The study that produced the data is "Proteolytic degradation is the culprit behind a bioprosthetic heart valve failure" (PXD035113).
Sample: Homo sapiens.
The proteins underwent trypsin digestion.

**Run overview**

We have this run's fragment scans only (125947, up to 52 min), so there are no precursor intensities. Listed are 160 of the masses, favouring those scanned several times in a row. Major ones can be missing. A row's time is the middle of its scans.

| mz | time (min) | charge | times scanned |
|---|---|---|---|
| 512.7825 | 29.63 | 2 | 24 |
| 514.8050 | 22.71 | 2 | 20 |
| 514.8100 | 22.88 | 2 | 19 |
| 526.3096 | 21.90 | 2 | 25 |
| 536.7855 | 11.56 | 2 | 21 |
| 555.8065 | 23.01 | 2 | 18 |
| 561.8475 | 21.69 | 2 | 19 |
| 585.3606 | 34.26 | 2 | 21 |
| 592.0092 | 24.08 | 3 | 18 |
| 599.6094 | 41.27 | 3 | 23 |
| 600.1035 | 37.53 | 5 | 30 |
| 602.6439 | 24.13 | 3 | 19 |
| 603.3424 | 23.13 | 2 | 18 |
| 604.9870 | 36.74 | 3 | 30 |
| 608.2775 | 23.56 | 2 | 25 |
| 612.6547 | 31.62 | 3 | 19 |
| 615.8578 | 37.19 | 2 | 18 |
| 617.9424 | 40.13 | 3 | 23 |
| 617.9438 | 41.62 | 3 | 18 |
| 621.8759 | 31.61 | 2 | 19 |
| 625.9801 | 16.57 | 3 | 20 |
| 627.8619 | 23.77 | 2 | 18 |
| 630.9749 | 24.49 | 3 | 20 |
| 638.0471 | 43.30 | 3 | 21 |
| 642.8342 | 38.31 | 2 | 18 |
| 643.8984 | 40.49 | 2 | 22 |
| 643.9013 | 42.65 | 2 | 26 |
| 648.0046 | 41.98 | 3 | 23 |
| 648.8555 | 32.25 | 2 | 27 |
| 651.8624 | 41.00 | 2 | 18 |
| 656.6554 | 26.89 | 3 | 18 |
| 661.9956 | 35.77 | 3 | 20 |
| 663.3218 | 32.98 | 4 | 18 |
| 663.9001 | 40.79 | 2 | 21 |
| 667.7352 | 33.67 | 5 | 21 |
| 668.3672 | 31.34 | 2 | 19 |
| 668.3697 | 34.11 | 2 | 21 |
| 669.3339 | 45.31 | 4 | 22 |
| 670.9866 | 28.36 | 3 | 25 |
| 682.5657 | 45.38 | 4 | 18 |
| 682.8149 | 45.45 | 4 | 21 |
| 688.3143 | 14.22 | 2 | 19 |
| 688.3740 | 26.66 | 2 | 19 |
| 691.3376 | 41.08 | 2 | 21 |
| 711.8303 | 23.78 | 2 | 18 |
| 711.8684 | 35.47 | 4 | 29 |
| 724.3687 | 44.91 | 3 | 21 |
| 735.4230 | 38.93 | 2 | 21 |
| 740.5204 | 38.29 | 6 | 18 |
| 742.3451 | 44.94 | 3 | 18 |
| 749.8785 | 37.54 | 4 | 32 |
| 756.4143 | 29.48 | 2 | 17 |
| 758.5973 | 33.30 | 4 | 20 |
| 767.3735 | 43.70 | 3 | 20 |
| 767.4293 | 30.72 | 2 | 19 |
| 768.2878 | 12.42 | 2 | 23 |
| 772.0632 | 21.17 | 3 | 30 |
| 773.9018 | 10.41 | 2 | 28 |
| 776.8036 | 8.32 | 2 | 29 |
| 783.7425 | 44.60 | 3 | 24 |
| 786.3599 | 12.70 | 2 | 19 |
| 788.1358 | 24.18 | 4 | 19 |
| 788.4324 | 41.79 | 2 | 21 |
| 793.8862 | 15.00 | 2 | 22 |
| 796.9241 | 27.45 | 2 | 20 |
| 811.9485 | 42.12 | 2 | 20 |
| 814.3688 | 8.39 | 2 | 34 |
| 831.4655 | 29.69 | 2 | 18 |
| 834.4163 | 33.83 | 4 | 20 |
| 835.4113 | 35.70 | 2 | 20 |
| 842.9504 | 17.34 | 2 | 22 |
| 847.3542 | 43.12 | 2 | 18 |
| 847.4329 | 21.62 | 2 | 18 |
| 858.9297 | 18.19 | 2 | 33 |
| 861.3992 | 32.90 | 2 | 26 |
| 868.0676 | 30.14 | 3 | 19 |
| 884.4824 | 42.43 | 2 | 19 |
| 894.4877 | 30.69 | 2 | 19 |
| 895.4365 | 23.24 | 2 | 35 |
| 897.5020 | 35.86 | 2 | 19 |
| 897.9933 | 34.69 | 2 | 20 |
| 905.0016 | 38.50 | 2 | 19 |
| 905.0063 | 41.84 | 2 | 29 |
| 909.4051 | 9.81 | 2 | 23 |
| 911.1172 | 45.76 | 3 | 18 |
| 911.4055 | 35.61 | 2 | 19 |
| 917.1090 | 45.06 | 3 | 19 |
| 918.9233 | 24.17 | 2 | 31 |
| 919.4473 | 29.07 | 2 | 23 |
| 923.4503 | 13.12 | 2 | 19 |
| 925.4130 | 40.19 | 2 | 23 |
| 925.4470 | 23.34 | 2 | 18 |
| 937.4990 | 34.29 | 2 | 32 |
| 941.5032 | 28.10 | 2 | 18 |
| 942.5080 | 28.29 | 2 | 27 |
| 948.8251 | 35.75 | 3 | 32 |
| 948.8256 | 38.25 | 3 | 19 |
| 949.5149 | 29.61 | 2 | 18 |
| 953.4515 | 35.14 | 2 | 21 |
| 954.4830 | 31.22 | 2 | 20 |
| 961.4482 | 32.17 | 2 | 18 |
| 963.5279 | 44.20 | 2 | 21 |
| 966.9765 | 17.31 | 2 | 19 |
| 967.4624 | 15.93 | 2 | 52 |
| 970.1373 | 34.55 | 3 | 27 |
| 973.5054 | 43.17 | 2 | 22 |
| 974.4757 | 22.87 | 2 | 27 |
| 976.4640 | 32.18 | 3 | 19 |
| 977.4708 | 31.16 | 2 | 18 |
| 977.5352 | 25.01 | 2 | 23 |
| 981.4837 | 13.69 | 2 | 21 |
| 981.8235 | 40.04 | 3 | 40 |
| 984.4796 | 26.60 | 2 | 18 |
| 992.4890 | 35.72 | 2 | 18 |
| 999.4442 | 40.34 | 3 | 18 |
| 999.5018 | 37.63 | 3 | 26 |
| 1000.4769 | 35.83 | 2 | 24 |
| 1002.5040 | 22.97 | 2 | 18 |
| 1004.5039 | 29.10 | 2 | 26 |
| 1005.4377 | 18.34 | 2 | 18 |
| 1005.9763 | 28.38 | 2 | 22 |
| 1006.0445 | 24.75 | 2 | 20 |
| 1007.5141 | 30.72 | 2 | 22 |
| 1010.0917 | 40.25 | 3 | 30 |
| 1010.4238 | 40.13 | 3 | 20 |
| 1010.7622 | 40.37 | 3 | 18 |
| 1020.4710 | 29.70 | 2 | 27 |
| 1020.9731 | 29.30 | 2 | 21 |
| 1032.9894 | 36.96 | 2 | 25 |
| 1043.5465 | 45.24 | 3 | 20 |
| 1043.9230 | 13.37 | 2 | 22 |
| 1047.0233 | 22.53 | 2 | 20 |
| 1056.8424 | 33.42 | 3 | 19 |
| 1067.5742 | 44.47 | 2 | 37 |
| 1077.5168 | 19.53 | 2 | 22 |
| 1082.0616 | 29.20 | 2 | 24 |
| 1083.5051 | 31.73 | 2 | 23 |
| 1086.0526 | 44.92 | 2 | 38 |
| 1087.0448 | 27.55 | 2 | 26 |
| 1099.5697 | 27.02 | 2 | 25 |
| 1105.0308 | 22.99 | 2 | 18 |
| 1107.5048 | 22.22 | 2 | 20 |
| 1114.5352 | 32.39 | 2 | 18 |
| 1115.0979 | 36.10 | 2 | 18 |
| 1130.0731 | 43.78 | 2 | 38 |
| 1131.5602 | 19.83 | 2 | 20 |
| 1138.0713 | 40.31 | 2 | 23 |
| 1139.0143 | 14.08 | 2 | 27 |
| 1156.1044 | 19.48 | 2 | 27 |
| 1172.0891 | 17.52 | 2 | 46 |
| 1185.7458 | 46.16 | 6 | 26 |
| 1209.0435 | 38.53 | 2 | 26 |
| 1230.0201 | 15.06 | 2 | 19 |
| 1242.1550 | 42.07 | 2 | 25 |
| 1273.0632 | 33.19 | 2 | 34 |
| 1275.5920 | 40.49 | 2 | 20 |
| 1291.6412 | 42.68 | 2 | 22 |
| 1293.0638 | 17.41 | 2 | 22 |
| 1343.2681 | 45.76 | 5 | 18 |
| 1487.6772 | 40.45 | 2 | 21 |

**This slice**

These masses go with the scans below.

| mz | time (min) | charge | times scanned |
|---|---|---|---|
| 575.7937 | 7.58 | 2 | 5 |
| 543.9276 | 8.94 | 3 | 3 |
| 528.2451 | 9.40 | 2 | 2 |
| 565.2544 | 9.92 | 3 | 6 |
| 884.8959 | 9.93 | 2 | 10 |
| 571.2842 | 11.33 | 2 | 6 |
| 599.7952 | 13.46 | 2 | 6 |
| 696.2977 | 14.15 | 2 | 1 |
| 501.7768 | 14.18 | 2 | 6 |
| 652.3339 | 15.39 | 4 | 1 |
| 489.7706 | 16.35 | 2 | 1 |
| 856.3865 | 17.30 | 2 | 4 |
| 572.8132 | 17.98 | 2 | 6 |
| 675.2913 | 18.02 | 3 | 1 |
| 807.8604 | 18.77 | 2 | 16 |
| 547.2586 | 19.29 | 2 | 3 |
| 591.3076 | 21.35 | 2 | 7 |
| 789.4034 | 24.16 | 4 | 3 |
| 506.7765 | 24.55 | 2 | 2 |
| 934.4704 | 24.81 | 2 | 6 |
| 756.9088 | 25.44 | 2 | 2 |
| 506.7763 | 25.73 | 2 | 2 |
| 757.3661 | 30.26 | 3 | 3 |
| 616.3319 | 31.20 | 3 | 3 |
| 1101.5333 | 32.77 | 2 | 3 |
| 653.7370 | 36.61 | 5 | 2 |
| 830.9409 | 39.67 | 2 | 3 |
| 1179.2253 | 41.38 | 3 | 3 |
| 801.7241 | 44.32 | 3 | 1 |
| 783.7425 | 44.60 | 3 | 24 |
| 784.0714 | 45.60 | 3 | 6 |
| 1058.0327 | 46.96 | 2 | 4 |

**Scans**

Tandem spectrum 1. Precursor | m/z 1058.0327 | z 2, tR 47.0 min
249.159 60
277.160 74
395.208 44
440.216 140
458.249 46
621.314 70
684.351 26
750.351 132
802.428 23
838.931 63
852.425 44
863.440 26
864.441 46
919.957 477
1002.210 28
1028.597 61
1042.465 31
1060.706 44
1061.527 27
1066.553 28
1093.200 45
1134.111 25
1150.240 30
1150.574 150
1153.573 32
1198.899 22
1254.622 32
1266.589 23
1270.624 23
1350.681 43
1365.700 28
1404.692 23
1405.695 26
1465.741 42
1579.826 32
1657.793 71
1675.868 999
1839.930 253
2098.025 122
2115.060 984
Shortlist:
#1 YIYPLDSLTWIEYWPR | 0.99
Assignments: {"1675.868": "y13", "2115.060": "precursor", "919.957": "y14^2", "1150.574": "y8", "440.216": "b3", "750.351": "y5", "277.160": "b2", "1657.793": "b13", "621.314": "y4", "249.159": "a2", "458.249": "y3", "852.425": "b7", "1350.681": "y10", "1365.700": "b11", "1066.553": "b9", "863.440": "y6"}

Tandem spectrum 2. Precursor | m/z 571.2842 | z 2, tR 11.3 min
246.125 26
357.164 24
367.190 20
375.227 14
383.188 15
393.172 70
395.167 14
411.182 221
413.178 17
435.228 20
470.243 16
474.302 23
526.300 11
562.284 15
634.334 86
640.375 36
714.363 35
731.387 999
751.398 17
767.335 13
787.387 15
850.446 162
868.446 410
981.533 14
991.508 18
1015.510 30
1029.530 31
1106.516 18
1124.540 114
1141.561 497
Shortlist:
#1 C[+57.0215]LHPC[+57.0215]VISR | 0.99
Assignments: {"731.387": "y6", "1141.561": "precursor", "868.446": "y7", "411.182": "b3", "850.446": "y7-H2O", "634.334": "y5", "393.172": "b3-H2O", "714.363": "y6-NH3", "246.125": "a2", "474.302": "y4", "470.243": "PC[+57.0215]VI internal", "383.188": "a3", "562.284": "precursor-H2O^2", "981.533": "y8", "767.335": "b6"}

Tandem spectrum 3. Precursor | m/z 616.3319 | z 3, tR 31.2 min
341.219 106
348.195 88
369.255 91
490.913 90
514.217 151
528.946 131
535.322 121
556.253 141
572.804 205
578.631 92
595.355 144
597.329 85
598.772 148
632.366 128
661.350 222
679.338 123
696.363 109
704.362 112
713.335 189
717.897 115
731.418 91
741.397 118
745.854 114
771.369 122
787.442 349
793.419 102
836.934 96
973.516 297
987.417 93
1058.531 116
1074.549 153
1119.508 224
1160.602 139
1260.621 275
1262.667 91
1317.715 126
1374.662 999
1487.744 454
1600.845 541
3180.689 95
Shortlist:
#1 FVLINWTGEGVNDVRK | 0.90
Assignments: {"1374.662": "y12", "1600.845": "y14", "1487.744": "y13", "787.442": "y7", "973.516": "y9", "1260.621": "y11", "1074.549": "y10", "679.338": "y12-NH3^2", "341.219": "LIN internal"}

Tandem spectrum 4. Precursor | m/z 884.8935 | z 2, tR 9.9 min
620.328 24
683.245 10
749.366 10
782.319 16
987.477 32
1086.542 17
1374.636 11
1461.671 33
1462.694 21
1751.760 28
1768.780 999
Shortlist:
#1 [+57.0215]-SYSC[+57.0215]QVTHEGSTVEK | 0.40
#2 something else | 0.60
Assignments: {"1768.780": "precursor", "1461.671": "y13", "987.477": "y9", "620.328": "y6", "1086.542": "y10", "782.319": "b6", "1374.636": "y12", "683.245": "b5", "749.366": "y7"}

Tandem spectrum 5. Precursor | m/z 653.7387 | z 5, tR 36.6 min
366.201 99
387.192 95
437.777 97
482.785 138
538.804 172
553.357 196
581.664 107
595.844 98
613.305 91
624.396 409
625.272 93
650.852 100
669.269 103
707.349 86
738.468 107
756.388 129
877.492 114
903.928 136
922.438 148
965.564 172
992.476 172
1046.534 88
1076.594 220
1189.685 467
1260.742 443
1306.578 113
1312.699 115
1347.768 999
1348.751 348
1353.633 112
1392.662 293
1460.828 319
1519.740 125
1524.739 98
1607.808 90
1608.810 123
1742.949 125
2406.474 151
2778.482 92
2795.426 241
Shortlist: unidentified

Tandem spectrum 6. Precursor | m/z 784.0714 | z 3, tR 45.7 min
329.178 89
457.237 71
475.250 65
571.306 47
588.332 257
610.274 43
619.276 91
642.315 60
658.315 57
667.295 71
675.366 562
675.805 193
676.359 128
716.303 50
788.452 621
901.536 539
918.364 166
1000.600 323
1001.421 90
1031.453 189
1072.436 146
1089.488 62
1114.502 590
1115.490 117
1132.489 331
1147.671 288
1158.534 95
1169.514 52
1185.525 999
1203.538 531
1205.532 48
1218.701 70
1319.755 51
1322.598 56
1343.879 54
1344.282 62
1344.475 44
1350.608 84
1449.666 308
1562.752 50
Shortlist:
#1 N[+0.9840]NNEKDMALTAFVLISLQEAK | 0.75
#2 NN[+0.9840]NEKDMALTAFVLISLQEAK | 0.15
#3 NNN[+0.9840]EKDMALTAFVLISLQEAK | 0.10
Assignments (top candidate): {"1185.525": "b11-H2O", "788.452": "y7", "1114.502": "b10-H2O", "675.366": "y6", "901.536": "y8", "1203.538": "b11", "1132.489": "b10", "1000.600": "y9", "1449.666": "b13", "1147.671": "y10", "588.332": "y5", "675.805": "b12^2", "1031.453": "b9", "918.364": "b8", "329.178": "y3-H2O", "1350.608": "b12", "457.237": "y4-H2O", "667.295": "b12-NH3^2", "1218.701": "y11", "475.250": "y4", "1322.598": "a12", "1319.755": "y12", "1562.752": "b14", "571.306": "y5-NH3"}

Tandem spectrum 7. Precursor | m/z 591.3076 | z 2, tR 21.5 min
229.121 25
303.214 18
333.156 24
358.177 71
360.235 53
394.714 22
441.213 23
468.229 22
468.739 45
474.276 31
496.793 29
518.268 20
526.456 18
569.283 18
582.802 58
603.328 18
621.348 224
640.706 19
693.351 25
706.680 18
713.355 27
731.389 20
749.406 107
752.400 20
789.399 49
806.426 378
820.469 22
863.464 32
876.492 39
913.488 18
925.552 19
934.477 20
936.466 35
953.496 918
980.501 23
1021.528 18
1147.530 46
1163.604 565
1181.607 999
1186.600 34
Shortlist:
#1 EVFGQFNGKR | 0.99
Assignments: {"1181.607": "precursor", "953.496": "y8", "806.426": "y7", "621.348": "y5", "749.406": "y6", "358.177": "b3-H2O", "360.235": "y3", "789.399": "y7-NH3", "468.739": "y8-NH3^2", "936.466": "y8-NH3", "474.276": "y4", "229.121": "b2", "333.156": "FGQ internal", "518.268": "y9-NH3^2", "303.214": "y2"}

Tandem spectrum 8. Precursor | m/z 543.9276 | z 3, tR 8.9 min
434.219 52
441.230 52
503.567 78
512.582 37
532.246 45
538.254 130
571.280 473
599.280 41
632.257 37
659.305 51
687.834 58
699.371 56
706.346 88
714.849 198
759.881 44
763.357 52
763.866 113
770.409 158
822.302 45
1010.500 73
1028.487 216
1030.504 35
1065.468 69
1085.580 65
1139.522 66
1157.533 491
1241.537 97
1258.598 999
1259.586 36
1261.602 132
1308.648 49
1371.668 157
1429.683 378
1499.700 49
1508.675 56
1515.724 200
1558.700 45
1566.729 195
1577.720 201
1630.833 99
Shortlist:
#1 NSGLTEEEAKHC[+57.0215]VR | 0.99
Assignments: {"1258.598": "y10", "1157.533": "y9", "571.280": "y4", "1028.487": "y8", "1515.724": "y13", "714.849": "y12^2", "770.409": "y6", "1371.668": "y11", "538.254": "precursor-NH3^3", "1139.522": "y9-H2O", "699.371": "y5", "441.230": "y7-H2O^2", "434.219": "y3"}

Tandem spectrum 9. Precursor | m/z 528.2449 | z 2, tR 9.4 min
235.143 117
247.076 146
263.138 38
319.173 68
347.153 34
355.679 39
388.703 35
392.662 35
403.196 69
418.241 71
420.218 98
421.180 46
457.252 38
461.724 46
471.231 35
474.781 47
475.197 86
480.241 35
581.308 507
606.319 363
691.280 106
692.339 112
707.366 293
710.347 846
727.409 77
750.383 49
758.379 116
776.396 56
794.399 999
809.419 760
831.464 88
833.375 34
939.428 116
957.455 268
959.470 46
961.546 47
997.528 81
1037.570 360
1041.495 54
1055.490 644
Shortlist:
#1 DMVEYKDR | 0.99
Assignments: {"710.347": "y5", "809.419": "y6", "1055.490": "precursor", "581.308": "y4", "247.076": "b2", "692.339": "y5-H2O", "418.241": "y3", "461.724": "y7-H2O^2", "355.679": "y5^2"}

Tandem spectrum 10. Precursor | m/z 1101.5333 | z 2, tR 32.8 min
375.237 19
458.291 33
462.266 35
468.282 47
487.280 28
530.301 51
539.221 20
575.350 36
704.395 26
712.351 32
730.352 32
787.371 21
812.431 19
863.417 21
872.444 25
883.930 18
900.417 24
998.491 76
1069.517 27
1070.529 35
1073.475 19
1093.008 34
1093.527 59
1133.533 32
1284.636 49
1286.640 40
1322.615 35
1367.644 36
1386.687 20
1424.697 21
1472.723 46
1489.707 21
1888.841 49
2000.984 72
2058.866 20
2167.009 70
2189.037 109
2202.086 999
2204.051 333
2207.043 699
Shortlist:
#1 VTITADESTNTAYMELSSLR | 0.99
Assignments: {"998.491": "y8", "1888.841": "y17", "1284.636": "y11", "468.282": "b5-H2O", "1472.723": "y13", "1367.644": "b13", "575.350": "y5", "462.266": "y4", "1070.529": "y9 iso1", "1093.008": "precursor-NH3^2", "1133.533": "b11", "712.351": "b7-H2O", "730.352": "b7", "1069.517": "y9", "704.395": "y6", "900.417": "b9-H2O", "375.237": "y3"}

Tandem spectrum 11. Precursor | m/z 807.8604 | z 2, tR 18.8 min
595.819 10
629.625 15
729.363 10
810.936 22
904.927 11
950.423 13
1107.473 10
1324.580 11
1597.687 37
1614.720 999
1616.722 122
Shortlist: not identified

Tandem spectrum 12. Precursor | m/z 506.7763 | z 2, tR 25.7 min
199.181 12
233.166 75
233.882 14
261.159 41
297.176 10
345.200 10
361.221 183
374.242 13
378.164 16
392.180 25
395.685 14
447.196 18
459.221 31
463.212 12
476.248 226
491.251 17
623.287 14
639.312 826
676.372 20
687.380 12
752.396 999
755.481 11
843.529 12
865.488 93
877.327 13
Shortlist:
#1 FILTNYNK | 0.98
Assignments: {"752.396": "b6", "639.312": "y5", "865.488": "y7", "233.166": "a2", "261.159": "b2", "374.242": "b3"}

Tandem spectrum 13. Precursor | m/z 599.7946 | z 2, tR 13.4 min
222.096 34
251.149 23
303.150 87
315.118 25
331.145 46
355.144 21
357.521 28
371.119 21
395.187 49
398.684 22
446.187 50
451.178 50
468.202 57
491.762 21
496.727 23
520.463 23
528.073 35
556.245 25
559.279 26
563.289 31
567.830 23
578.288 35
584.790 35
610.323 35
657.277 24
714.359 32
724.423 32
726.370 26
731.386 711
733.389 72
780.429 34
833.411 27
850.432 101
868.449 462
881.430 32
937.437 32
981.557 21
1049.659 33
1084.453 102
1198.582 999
Shortlist:
#1 [+57.0215]-C[+57.0215]LHPC[+57.0215]VISR | 0.35
#2 something else | 0.65
Assignments: {"1198.582": "precursor", "731.386": "y6", "868.449": "y7", "850.432": "y7-H2O", "303.150": "a2", "468.202": "b3", "331.145": "b2", "714.359": "y6-NH3", "937.437": "b7", "251.149": "LH internal"}

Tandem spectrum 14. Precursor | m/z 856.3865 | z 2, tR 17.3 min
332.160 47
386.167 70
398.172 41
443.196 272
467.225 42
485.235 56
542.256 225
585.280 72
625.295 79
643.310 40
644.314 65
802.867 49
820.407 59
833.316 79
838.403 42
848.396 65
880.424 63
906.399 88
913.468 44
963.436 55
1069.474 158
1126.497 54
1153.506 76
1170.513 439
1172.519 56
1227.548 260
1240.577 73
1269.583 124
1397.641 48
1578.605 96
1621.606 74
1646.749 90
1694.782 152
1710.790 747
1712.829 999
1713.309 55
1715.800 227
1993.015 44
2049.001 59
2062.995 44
Shortlist:
#1 [+57.0215]-AGEQVTYTC[+57.0215]ATYYK | 0.30
#2 AGE[+57.0215]QVTYTC[+57.0215]ATYYK | 0.05
#3 something else | 0.65
Assignments (top candidate): {"1170.513": "y9", "443.196": "b4", "542.256": "b5", "1069.474": "y8", "1269.583": "y10", "906.399": "y7", "625.295": "b6-H2O", "1153.506": "y9-NH3", "1397.641": "y11", "643.310": "b6"}

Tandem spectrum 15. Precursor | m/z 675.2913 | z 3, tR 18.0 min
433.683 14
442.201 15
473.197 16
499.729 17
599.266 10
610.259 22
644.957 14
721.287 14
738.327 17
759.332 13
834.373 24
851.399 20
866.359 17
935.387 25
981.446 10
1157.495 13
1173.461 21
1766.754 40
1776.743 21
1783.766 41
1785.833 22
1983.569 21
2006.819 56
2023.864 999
Shortlist:
#1 SLMGYWLM[+15.9949]AQC[+57.0215]DTYTPA | 0.60
#2 something else | 0.40
Assignments: {"2023.864": "precursor", "1173.461": "y10", "851.399": "b7", "738.327": "b6"}

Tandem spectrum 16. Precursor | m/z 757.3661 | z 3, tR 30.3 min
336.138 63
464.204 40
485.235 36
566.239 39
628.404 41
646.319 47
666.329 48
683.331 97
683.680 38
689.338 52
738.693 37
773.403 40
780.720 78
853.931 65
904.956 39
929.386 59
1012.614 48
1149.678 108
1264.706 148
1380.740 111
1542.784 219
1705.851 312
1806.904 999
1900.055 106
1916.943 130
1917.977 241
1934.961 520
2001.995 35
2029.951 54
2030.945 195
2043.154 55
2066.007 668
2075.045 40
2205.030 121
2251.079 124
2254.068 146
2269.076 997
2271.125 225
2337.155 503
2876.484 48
Shortlist:
#1 GFMQTYYDDHLRDLGPLTK | 0.99
Assignments: {"1806.904": "y15", "2066.007": "y17", "1934.961": "y16", "1705.851": "y14", "1542.784": "y13", "1264.706": "y11", "1916.943": "y16-H2O", "1149.678": "y10", "336.138": "b3", "689.338": "y17^3", "1012.614": "y9", "628.404": "y6"}

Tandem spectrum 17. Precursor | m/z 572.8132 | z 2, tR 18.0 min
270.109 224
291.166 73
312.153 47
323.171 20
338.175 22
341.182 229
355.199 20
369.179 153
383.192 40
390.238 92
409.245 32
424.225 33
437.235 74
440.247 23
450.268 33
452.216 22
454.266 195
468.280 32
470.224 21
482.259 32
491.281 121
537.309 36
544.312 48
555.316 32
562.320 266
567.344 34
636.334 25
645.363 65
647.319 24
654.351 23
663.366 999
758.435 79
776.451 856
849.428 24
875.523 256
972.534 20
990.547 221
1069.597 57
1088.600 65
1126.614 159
Shortlist:
#1 GPDVLTATVSGK | 0.99
Assignments: {"663.366": "y7", "776.451": "y8", "562.320": "y6", "875.523": "y9", "341.182": "a4", "270.109": "b3", "990.547": "y10", "454.266": "a5", "369.179": "b4", "491.281": "y5", "390.238": "y4", "758.435": "y8-H2O", "291.166": "y3", "645.363": "y7-H2O", "1069.597": "y11-H2O", "544.312": "y11^2", "312.153": "PDV internal", "482.259": "b5", "636.334": "b7-H2O", "654.351": "b7", "972.534": "y10-H2O"}

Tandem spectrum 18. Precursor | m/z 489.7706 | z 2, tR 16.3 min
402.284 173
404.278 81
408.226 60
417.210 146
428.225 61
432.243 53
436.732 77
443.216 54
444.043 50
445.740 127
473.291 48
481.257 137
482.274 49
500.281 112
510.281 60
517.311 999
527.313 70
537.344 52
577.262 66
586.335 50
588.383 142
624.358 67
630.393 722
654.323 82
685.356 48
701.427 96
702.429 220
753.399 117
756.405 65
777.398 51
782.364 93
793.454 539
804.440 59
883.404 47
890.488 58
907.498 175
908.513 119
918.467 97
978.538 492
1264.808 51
Shortlist:
#1 ANYIDKVR | 0.99
Assignments: {"517.311": "y4", "630.393": "y5", "793.454": "y6", "978.538": "precursor", "907.498": "y7", "402.284": "y3", "481.257": "precursor-NH3^2", "445.740": "y7-NH3^2", "500.281": "y4-NH3", "577.262": "b5", "890.488": "y7-NH3"}

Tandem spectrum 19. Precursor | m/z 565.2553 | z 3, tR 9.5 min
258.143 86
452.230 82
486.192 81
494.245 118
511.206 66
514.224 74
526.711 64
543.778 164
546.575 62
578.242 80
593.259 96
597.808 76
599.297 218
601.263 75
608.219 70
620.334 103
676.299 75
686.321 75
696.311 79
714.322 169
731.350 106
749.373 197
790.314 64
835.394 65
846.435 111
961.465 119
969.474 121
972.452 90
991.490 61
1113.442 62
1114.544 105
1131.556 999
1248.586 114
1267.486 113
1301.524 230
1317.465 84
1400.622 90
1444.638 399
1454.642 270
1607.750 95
Shortlist:
#1 S[-18.0106]YSC[+57.0215]QVTHEGSTVEK | 0.35
#2 something else | 0.65
Assignments: {"1444.638": "y13-NH3", "1301.524": "b12-H2O", "599.297": "y11-NH3^2", "749.373": "y7", "543.778": "y10^2", "969.474": "y9-H2O", "494.245": "y9^2", "731.350": "y13^2", "620.334": "y6", "1400.622": "b13-H2O", "258.143": "y2-H2O", "608.219": "b5", "790.314": "b7-H2O", "1113.442": "b10-H2O"}

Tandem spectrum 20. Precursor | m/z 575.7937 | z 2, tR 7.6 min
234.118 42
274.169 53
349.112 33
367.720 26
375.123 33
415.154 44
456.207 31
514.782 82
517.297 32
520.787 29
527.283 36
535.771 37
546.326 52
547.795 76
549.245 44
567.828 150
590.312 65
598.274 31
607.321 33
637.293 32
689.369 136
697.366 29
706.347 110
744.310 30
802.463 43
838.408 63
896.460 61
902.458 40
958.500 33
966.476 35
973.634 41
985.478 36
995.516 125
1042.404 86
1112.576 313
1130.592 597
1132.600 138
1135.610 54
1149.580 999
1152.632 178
Shortlist: no reliable match

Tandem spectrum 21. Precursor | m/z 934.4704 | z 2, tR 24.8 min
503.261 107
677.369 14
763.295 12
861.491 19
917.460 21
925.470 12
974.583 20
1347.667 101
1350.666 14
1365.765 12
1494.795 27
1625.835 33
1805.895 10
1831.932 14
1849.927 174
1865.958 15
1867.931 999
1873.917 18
Shortlist:
#1 EIMENYNIALRW[+15.9949]TAK | 0.35
#2 something else | 0.65
Assignments: {"1867.931": "precursor", "503.261": "y4-H2O", "1347.667": "b11", "1625.835": "y13", "1494.795": "y12", "974.583": "y8", "861.491": "y7", "677.369": "y5", "763.295": "b6-NH3", "925.470": "precursor-H2O^2"}

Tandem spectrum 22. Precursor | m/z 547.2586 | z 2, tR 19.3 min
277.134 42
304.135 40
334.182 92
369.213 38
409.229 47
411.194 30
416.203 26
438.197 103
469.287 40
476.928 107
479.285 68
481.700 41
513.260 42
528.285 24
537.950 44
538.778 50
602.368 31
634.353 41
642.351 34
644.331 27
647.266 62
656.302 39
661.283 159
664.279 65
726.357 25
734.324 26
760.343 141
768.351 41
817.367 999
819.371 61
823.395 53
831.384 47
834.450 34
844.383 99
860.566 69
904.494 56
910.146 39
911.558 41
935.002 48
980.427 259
Shortlist:
#1 LYGVYC[+57.0215]YR | 0.99
Assignments: {"817.367": "y6", "980.427": "y7", "661.283": "y4", "760.343": "y5", "334.182": "b3"}

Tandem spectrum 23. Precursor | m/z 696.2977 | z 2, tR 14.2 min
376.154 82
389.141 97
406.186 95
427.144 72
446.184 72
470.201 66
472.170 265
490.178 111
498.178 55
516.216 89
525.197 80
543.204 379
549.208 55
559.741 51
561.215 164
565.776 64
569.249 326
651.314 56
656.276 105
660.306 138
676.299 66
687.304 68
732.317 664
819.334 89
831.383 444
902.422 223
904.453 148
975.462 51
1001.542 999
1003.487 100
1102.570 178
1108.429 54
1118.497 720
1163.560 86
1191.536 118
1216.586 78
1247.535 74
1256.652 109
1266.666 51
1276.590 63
Shortlist:
#1 [+43.0058]-TEDTAVYYC[+57.0215]AR | 0.85
#2 something else | 0.15
Assignments: {"1118.497": "y9", "732.317": "y5", "831.383": "y6", "543.204": "b5-H2O", "569.249": "y4", "472.170": "b4-H2O", "902.422": "y7", "561.215": "b5", "490.178": "b4", "406.186": "y3", "1247.535": "y10"}

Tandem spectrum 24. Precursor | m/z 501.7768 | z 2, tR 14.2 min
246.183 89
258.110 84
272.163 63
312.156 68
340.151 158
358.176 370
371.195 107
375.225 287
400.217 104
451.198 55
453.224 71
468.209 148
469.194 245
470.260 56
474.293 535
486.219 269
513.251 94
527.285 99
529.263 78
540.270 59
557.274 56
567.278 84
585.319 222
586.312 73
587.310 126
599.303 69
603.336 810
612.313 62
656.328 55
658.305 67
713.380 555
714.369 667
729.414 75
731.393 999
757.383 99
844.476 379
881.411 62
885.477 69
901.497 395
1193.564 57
Shortlist:
#1 TGLQEVEVK | 0.99
Assignments: {"731.393": "y6", "603.336": "y5", "714.369": "y6-NH3", "713.380": "y6-H2O", "474.293": "y4", "901.497": "y8", "844.476": "y7", "375.225": "y3", "486.219": "QEVE internal", "585.319": "y5-H2O", "371.195": "LQE internal", "400.217": "b4", "757.383": "b7", "246.183": "y2", "258.110": "QE internal", "529.263": "b5", "586.312": "y5-NH3", "272.163": "b3", "470.260": "LQEV internal"}

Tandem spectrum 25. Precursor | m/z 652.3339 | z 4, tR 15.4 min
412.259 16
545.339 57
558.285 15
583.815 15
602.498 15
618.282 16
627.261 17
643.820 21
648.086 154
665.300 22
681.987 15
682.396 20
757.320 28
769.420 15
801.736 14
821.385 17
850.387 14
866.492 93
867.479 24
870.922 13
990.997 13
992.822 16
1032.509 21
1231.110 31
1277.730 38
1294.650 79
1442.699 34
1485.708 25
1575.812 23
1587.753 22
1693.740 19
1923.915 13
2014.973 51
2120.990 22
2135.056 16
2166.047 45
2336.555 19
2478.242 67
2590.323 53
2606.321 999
Shortlist:
#1 K[+57.0215]PVDEYKDC[+57.0215]HLAQVPSHTVVAR | 0.10
#2 KPVD[+57.0215]EYKDC[+57.0215]HLAQVPSHTVVAR | 0.05
#3 [+57.0215]-KPVDEYKDC[+57.0215]HLAQVPSHTVVAR | 0.05
#4 KPVDE[+57.0215]YKDC[+57.0215]HLAQVPSHTVVAR | 0.05
#5 something else | 0.75
Assignments (top candidate): {"2606.321": "precursor", "648.086": "precursor-NH3^4", "866.492": "y8", "545.339": "y5", "1277.730": "y12", "1442.699": "b11", "665.300": "b10^2", "1032.509": "b8", "682.396": "y6", "821.385": "b13^2", "769.420": "y7", "870.922": "b14^2", "990.997": "y17^2"}

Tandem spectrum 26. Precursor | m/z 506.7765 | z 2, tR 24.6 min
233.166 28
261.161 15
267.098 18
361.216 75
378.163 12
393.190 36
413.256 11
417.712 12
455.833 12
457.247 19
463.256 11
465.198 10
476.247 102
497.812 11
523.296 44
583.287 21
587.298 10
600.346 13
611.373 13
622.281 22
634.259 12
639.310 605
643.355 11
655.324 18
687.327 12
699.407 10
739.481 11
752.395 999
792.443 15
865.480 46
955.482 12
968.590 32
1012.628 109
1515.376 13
The same precursor as scan 12. Shared peaks include that scan's b2, b6, y5 and y7.
Shortlist:
#1 FILTNYNK | 0.98
Assignments: {"752.395": "b6", "639.310": "y5", "865.480": "y7", "233.166": "a2", "622.281": "y5-NH3", "261.161": "b2"}

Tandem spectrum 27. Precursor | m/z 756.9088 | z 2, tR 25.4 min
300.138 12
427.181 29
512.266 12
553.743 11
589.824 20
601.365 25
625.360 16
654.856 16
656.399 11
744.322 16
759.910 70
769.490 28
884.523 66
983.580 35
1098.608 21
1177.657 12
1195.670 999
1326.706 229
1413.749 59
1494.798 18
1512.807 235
Shortlist:
#1 VSMPDVDLNLKGPK | 0.99
Assignments: {"1195.670": "y11", "1512.807": "precursor", "1326.706": "y12", "884.523": "y8", "1413.749": "y13", "983.580": "y9", "427.181": "PDVD internal", "769.490": "y7", "1098.608": "y10", "589.824": "y11-NH3^2", "654.856": "y12-H2O^2", "744.322": "b7", "300.138": "b3-H2O", "1177.657": "y11-H2O", "656.399": "y6"}

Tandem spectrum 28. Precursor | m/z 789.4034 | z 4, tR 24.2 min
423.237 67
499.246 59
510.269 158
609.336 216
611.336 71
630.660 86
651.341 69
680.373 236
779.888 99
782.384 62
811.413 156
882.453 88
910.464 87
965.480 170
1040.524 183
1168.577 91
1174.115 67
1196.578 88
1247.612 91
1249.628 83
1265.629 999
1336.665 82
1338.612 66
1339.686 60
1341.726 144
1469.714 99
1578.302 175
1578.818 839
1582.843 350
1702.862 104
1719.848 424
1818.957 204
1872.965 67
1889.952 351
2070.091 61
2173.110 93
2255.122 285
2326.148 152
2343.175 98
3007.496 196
Shortlist:
#1 FLQEQGHRAEATTLHVAPQGTAMAVSTFR | 0.99
Assignments: {"1265.629": "y12", "1719.848": "b15", "1889.952": "b17", "2255.122": "b21-H2O", "680.373": "y6", "609.336": "y5", "3007.496": "y28", "1040.524": "y10", "965.480": "y27^3", "510.269": "y4", "811.413": "y7", "2326.148": "b22-H2O", "1469.714": "b13", "1168.577": "y11", "1247.612": "y12-H2O", "1196.578": "b10", "882.453": "y8", "630.660": "b17^3", "1249.628": "b11-H2O", "1336.665": "y13", "423.237": "y3", "1872.965": "b17-NH3"}

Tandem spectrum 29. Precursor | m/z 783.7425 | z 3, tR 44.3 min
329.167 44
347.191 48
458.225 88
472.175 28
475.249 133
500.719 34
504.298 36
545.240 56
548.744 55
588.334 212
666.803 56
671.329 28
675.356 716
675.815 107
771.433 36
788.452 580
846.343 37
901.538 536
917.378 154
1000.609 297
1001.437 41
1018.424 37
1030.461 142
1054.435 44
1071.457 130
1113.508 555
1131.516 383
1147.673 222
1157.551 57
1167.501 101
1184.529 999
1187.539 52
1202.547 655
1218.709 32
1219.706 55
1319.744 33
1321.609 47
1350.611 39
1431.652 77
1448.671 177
Shortlist:
#1 NNNEKDMALTAFVLISLQEAK | 0.99
Assignments: {"1184.529": "b11-H2O", "675.356": "y6", "1202.547": "b11", "788.452": "y7", "1113.508": "b10-H2O", "901.538": "y8", "1131.516": "b10", "1000.609": "y9", "1147.673": "y10", "588.334": "y5", "1448.671": "b13", "917.378": "b8", "1030.461": "b9", "475.249": "y4", "458.225": "y4-NH3", "1431.652": "b13-NH3", "666.803": "b12-NH3^2", "347.191": "y3", "846.343": "b7", "771.433": "y7-NH3", "1319.744": "y12", "1218.709": "y11", "472.175": "b4"}

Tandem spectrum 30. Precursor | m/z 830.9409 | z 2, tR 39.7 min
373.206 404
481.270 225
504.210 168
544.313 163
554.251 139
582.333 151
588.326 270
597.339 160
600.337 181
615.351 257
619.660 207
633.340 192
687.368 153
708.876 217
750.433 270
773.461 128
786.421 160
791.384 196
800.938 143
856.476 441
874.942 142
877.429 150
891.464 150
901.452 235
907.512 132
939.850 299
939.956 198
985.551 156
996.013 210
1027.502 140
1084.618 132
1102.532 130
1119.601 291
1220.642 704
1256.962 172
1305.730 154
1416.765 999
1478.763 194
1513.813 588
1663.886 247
Shortlist:
#1 FPPVTTFSGYLLYR | 0.90
Assignments: {"1416.765": "y12", "1220.642": "y10", "1513.813": "y13", "1119.601": "y9", "708.876": "y12^2", "877.429": "b8"}

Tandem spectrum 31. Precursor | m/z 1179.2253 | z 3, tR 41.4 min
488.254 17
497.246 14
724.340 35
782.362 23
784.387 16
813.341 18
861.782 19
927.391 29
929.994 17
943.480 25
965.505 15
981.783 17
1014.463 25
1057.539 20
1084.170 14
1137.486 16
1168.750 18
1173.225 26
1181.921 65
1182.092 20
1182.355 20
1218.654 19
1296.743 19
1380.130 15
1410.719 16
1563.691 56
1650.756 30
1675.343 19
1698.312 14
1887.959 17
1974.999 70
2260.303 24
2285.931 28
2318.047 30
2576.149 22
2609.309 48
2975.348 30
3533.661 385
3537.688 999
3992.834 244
Shortlist:
#1 IGFGAFVDKPVSPYMYISPPEALENPC[+57.0215]YDMK | 0.60
#2 something else | 0.40
Assignments: {"1563.691": "y13", "2609.309": "b24", "1650.756": "y14", "2318.047": "y19", "927.391": "y7", "1173.225": "precursor-H2O^3", "943.480": "b17^2", "782.362": "y13^2", "1218.654": "b12", "813.341": "y6", "1410.719": "b26^2"}

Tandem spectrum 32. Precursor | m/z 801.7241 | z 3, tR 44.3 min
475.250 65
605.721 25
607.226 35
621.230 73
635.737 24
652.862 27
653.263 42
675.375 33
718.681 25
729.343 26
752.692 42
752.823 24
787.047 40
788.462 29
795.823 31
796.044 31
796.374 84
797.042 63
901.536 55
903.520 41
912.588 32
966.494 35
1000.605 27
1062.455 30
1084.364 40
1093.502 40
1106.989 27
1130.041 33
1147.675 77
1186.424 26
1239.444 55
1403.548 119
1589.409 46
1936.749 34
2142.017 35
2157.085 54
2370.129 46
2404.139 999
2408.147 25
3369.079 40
Shortlist:
#1 NNNEKDM[+15.9949]ALTAFVLISLQEAK with a calcium ion in place of two protons (+37.947 Da) (unlocalised) | 0.40
#2 something else | 0.60
Assignments: {"1403.548": "b12", "796.374": "precursor-NH3^3 iso1", "1147.675": "y10", "475.250": "y4", "901.536": "y8", "1239.444": "b11-NH3", "2157.085": "y19-H2O", "1093.502": "b19^2", "966.494": "y17^2", "675.375": "y6", "796.044": "precursor-NH3^3", "788.462": "y7", "1000.605": "y9"}

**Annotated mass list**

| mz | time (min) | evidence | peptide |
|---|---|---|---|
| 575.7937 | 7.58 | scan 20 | not assigned |
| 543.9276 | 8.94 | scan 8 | NSGLTEEEAKHC[+57.0215]VR |
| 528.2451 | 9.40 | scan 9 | DMVEYKDR |
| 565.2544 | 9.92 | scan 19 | S[-18.0106]YSC[+57.0215]QVTHEGSTVEK (only a guess) |
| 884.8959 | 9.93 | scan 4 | [+57.0215]-SYSC[+57.0215]QVTHEGSTVEK (only a guess) |
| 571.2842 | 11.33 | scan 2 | C[+57.0215]LHPC[+57.0215]VISR |
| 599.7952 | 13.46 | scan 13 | [+57.0215]-C[+57.0215]LHPC[+57.0215]VISR (only a guess) |
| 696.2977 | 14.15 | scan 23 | [+43.0058]-TEDTAVYYC[+57.0215]AR |
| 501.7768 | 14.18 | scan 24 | TGLQEVEVK |
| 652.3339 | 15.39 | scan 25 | K[+57.0215]PVDEYKDC[+57.0215]HLAQVPSHTVVAR (only a guess) |
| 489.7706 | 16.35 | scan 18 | ANYIDKVR |
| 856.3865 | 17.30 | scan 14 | [+57.0215]-AGEQVTYTC[+57.0215]ATYYK (only a guess) |
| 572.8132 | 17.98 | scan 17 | GPDVLTATVSGK |
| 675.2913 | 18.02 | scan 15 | SLMGYWLM[+15.9949]AQC[+57.0215]DTYTPA (uncertain) |
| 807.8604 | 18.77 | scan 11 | not assigned |
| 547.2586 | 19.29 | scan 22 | LYGVYC[+57.0215]YR |
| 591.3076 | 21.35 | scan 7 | EVFGQFNGKR |
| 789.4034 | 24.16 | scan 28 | FLQEQGHRAEATTLHVAPQGTAMAVSTFR |
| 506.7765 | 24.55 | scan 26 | FILTNYNK |
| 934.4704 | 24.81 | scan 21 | EIMENYNIALRW[+15.9949]TAK (only a guess) |
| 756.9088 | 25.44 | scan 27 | VSMPDVDLNLKGPK |
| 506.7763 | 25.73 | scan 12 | FILTNYNK |
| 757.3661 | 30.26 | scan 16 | GFMQTYYDDHLRDLGPLTK |
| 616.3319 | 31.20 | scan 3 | FVLINWTGEGVNDVRK |
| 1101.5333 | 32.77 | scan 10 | VTITADESTNTAYMELSSLR |
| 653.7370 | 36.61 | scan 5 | not assigned |
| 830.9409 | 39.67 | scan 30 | FPPVTTFSGYLLYR |
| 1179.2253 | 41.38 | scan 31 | IGFGAFVDKPVSPYMYISPPEALENPC[+57.0215]YDMK (uncertain) |
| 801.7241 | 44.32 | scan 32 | NNNEKDM[+15.9949]ALTAFVLISLQEAK and a calcium ion in place of two protons (+37.947 Da), position not fixed by the fragments (only a guess) |
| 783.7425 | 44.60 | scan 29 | NNNEKDMALTAFVLISLQEAK |
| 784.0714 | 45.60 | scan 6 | N[+0.9840]NNEKDMALTAFVLISLQEAK (site uncertain) |
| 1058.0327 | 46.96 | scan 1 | YIYPLDSLTWIEYWPR |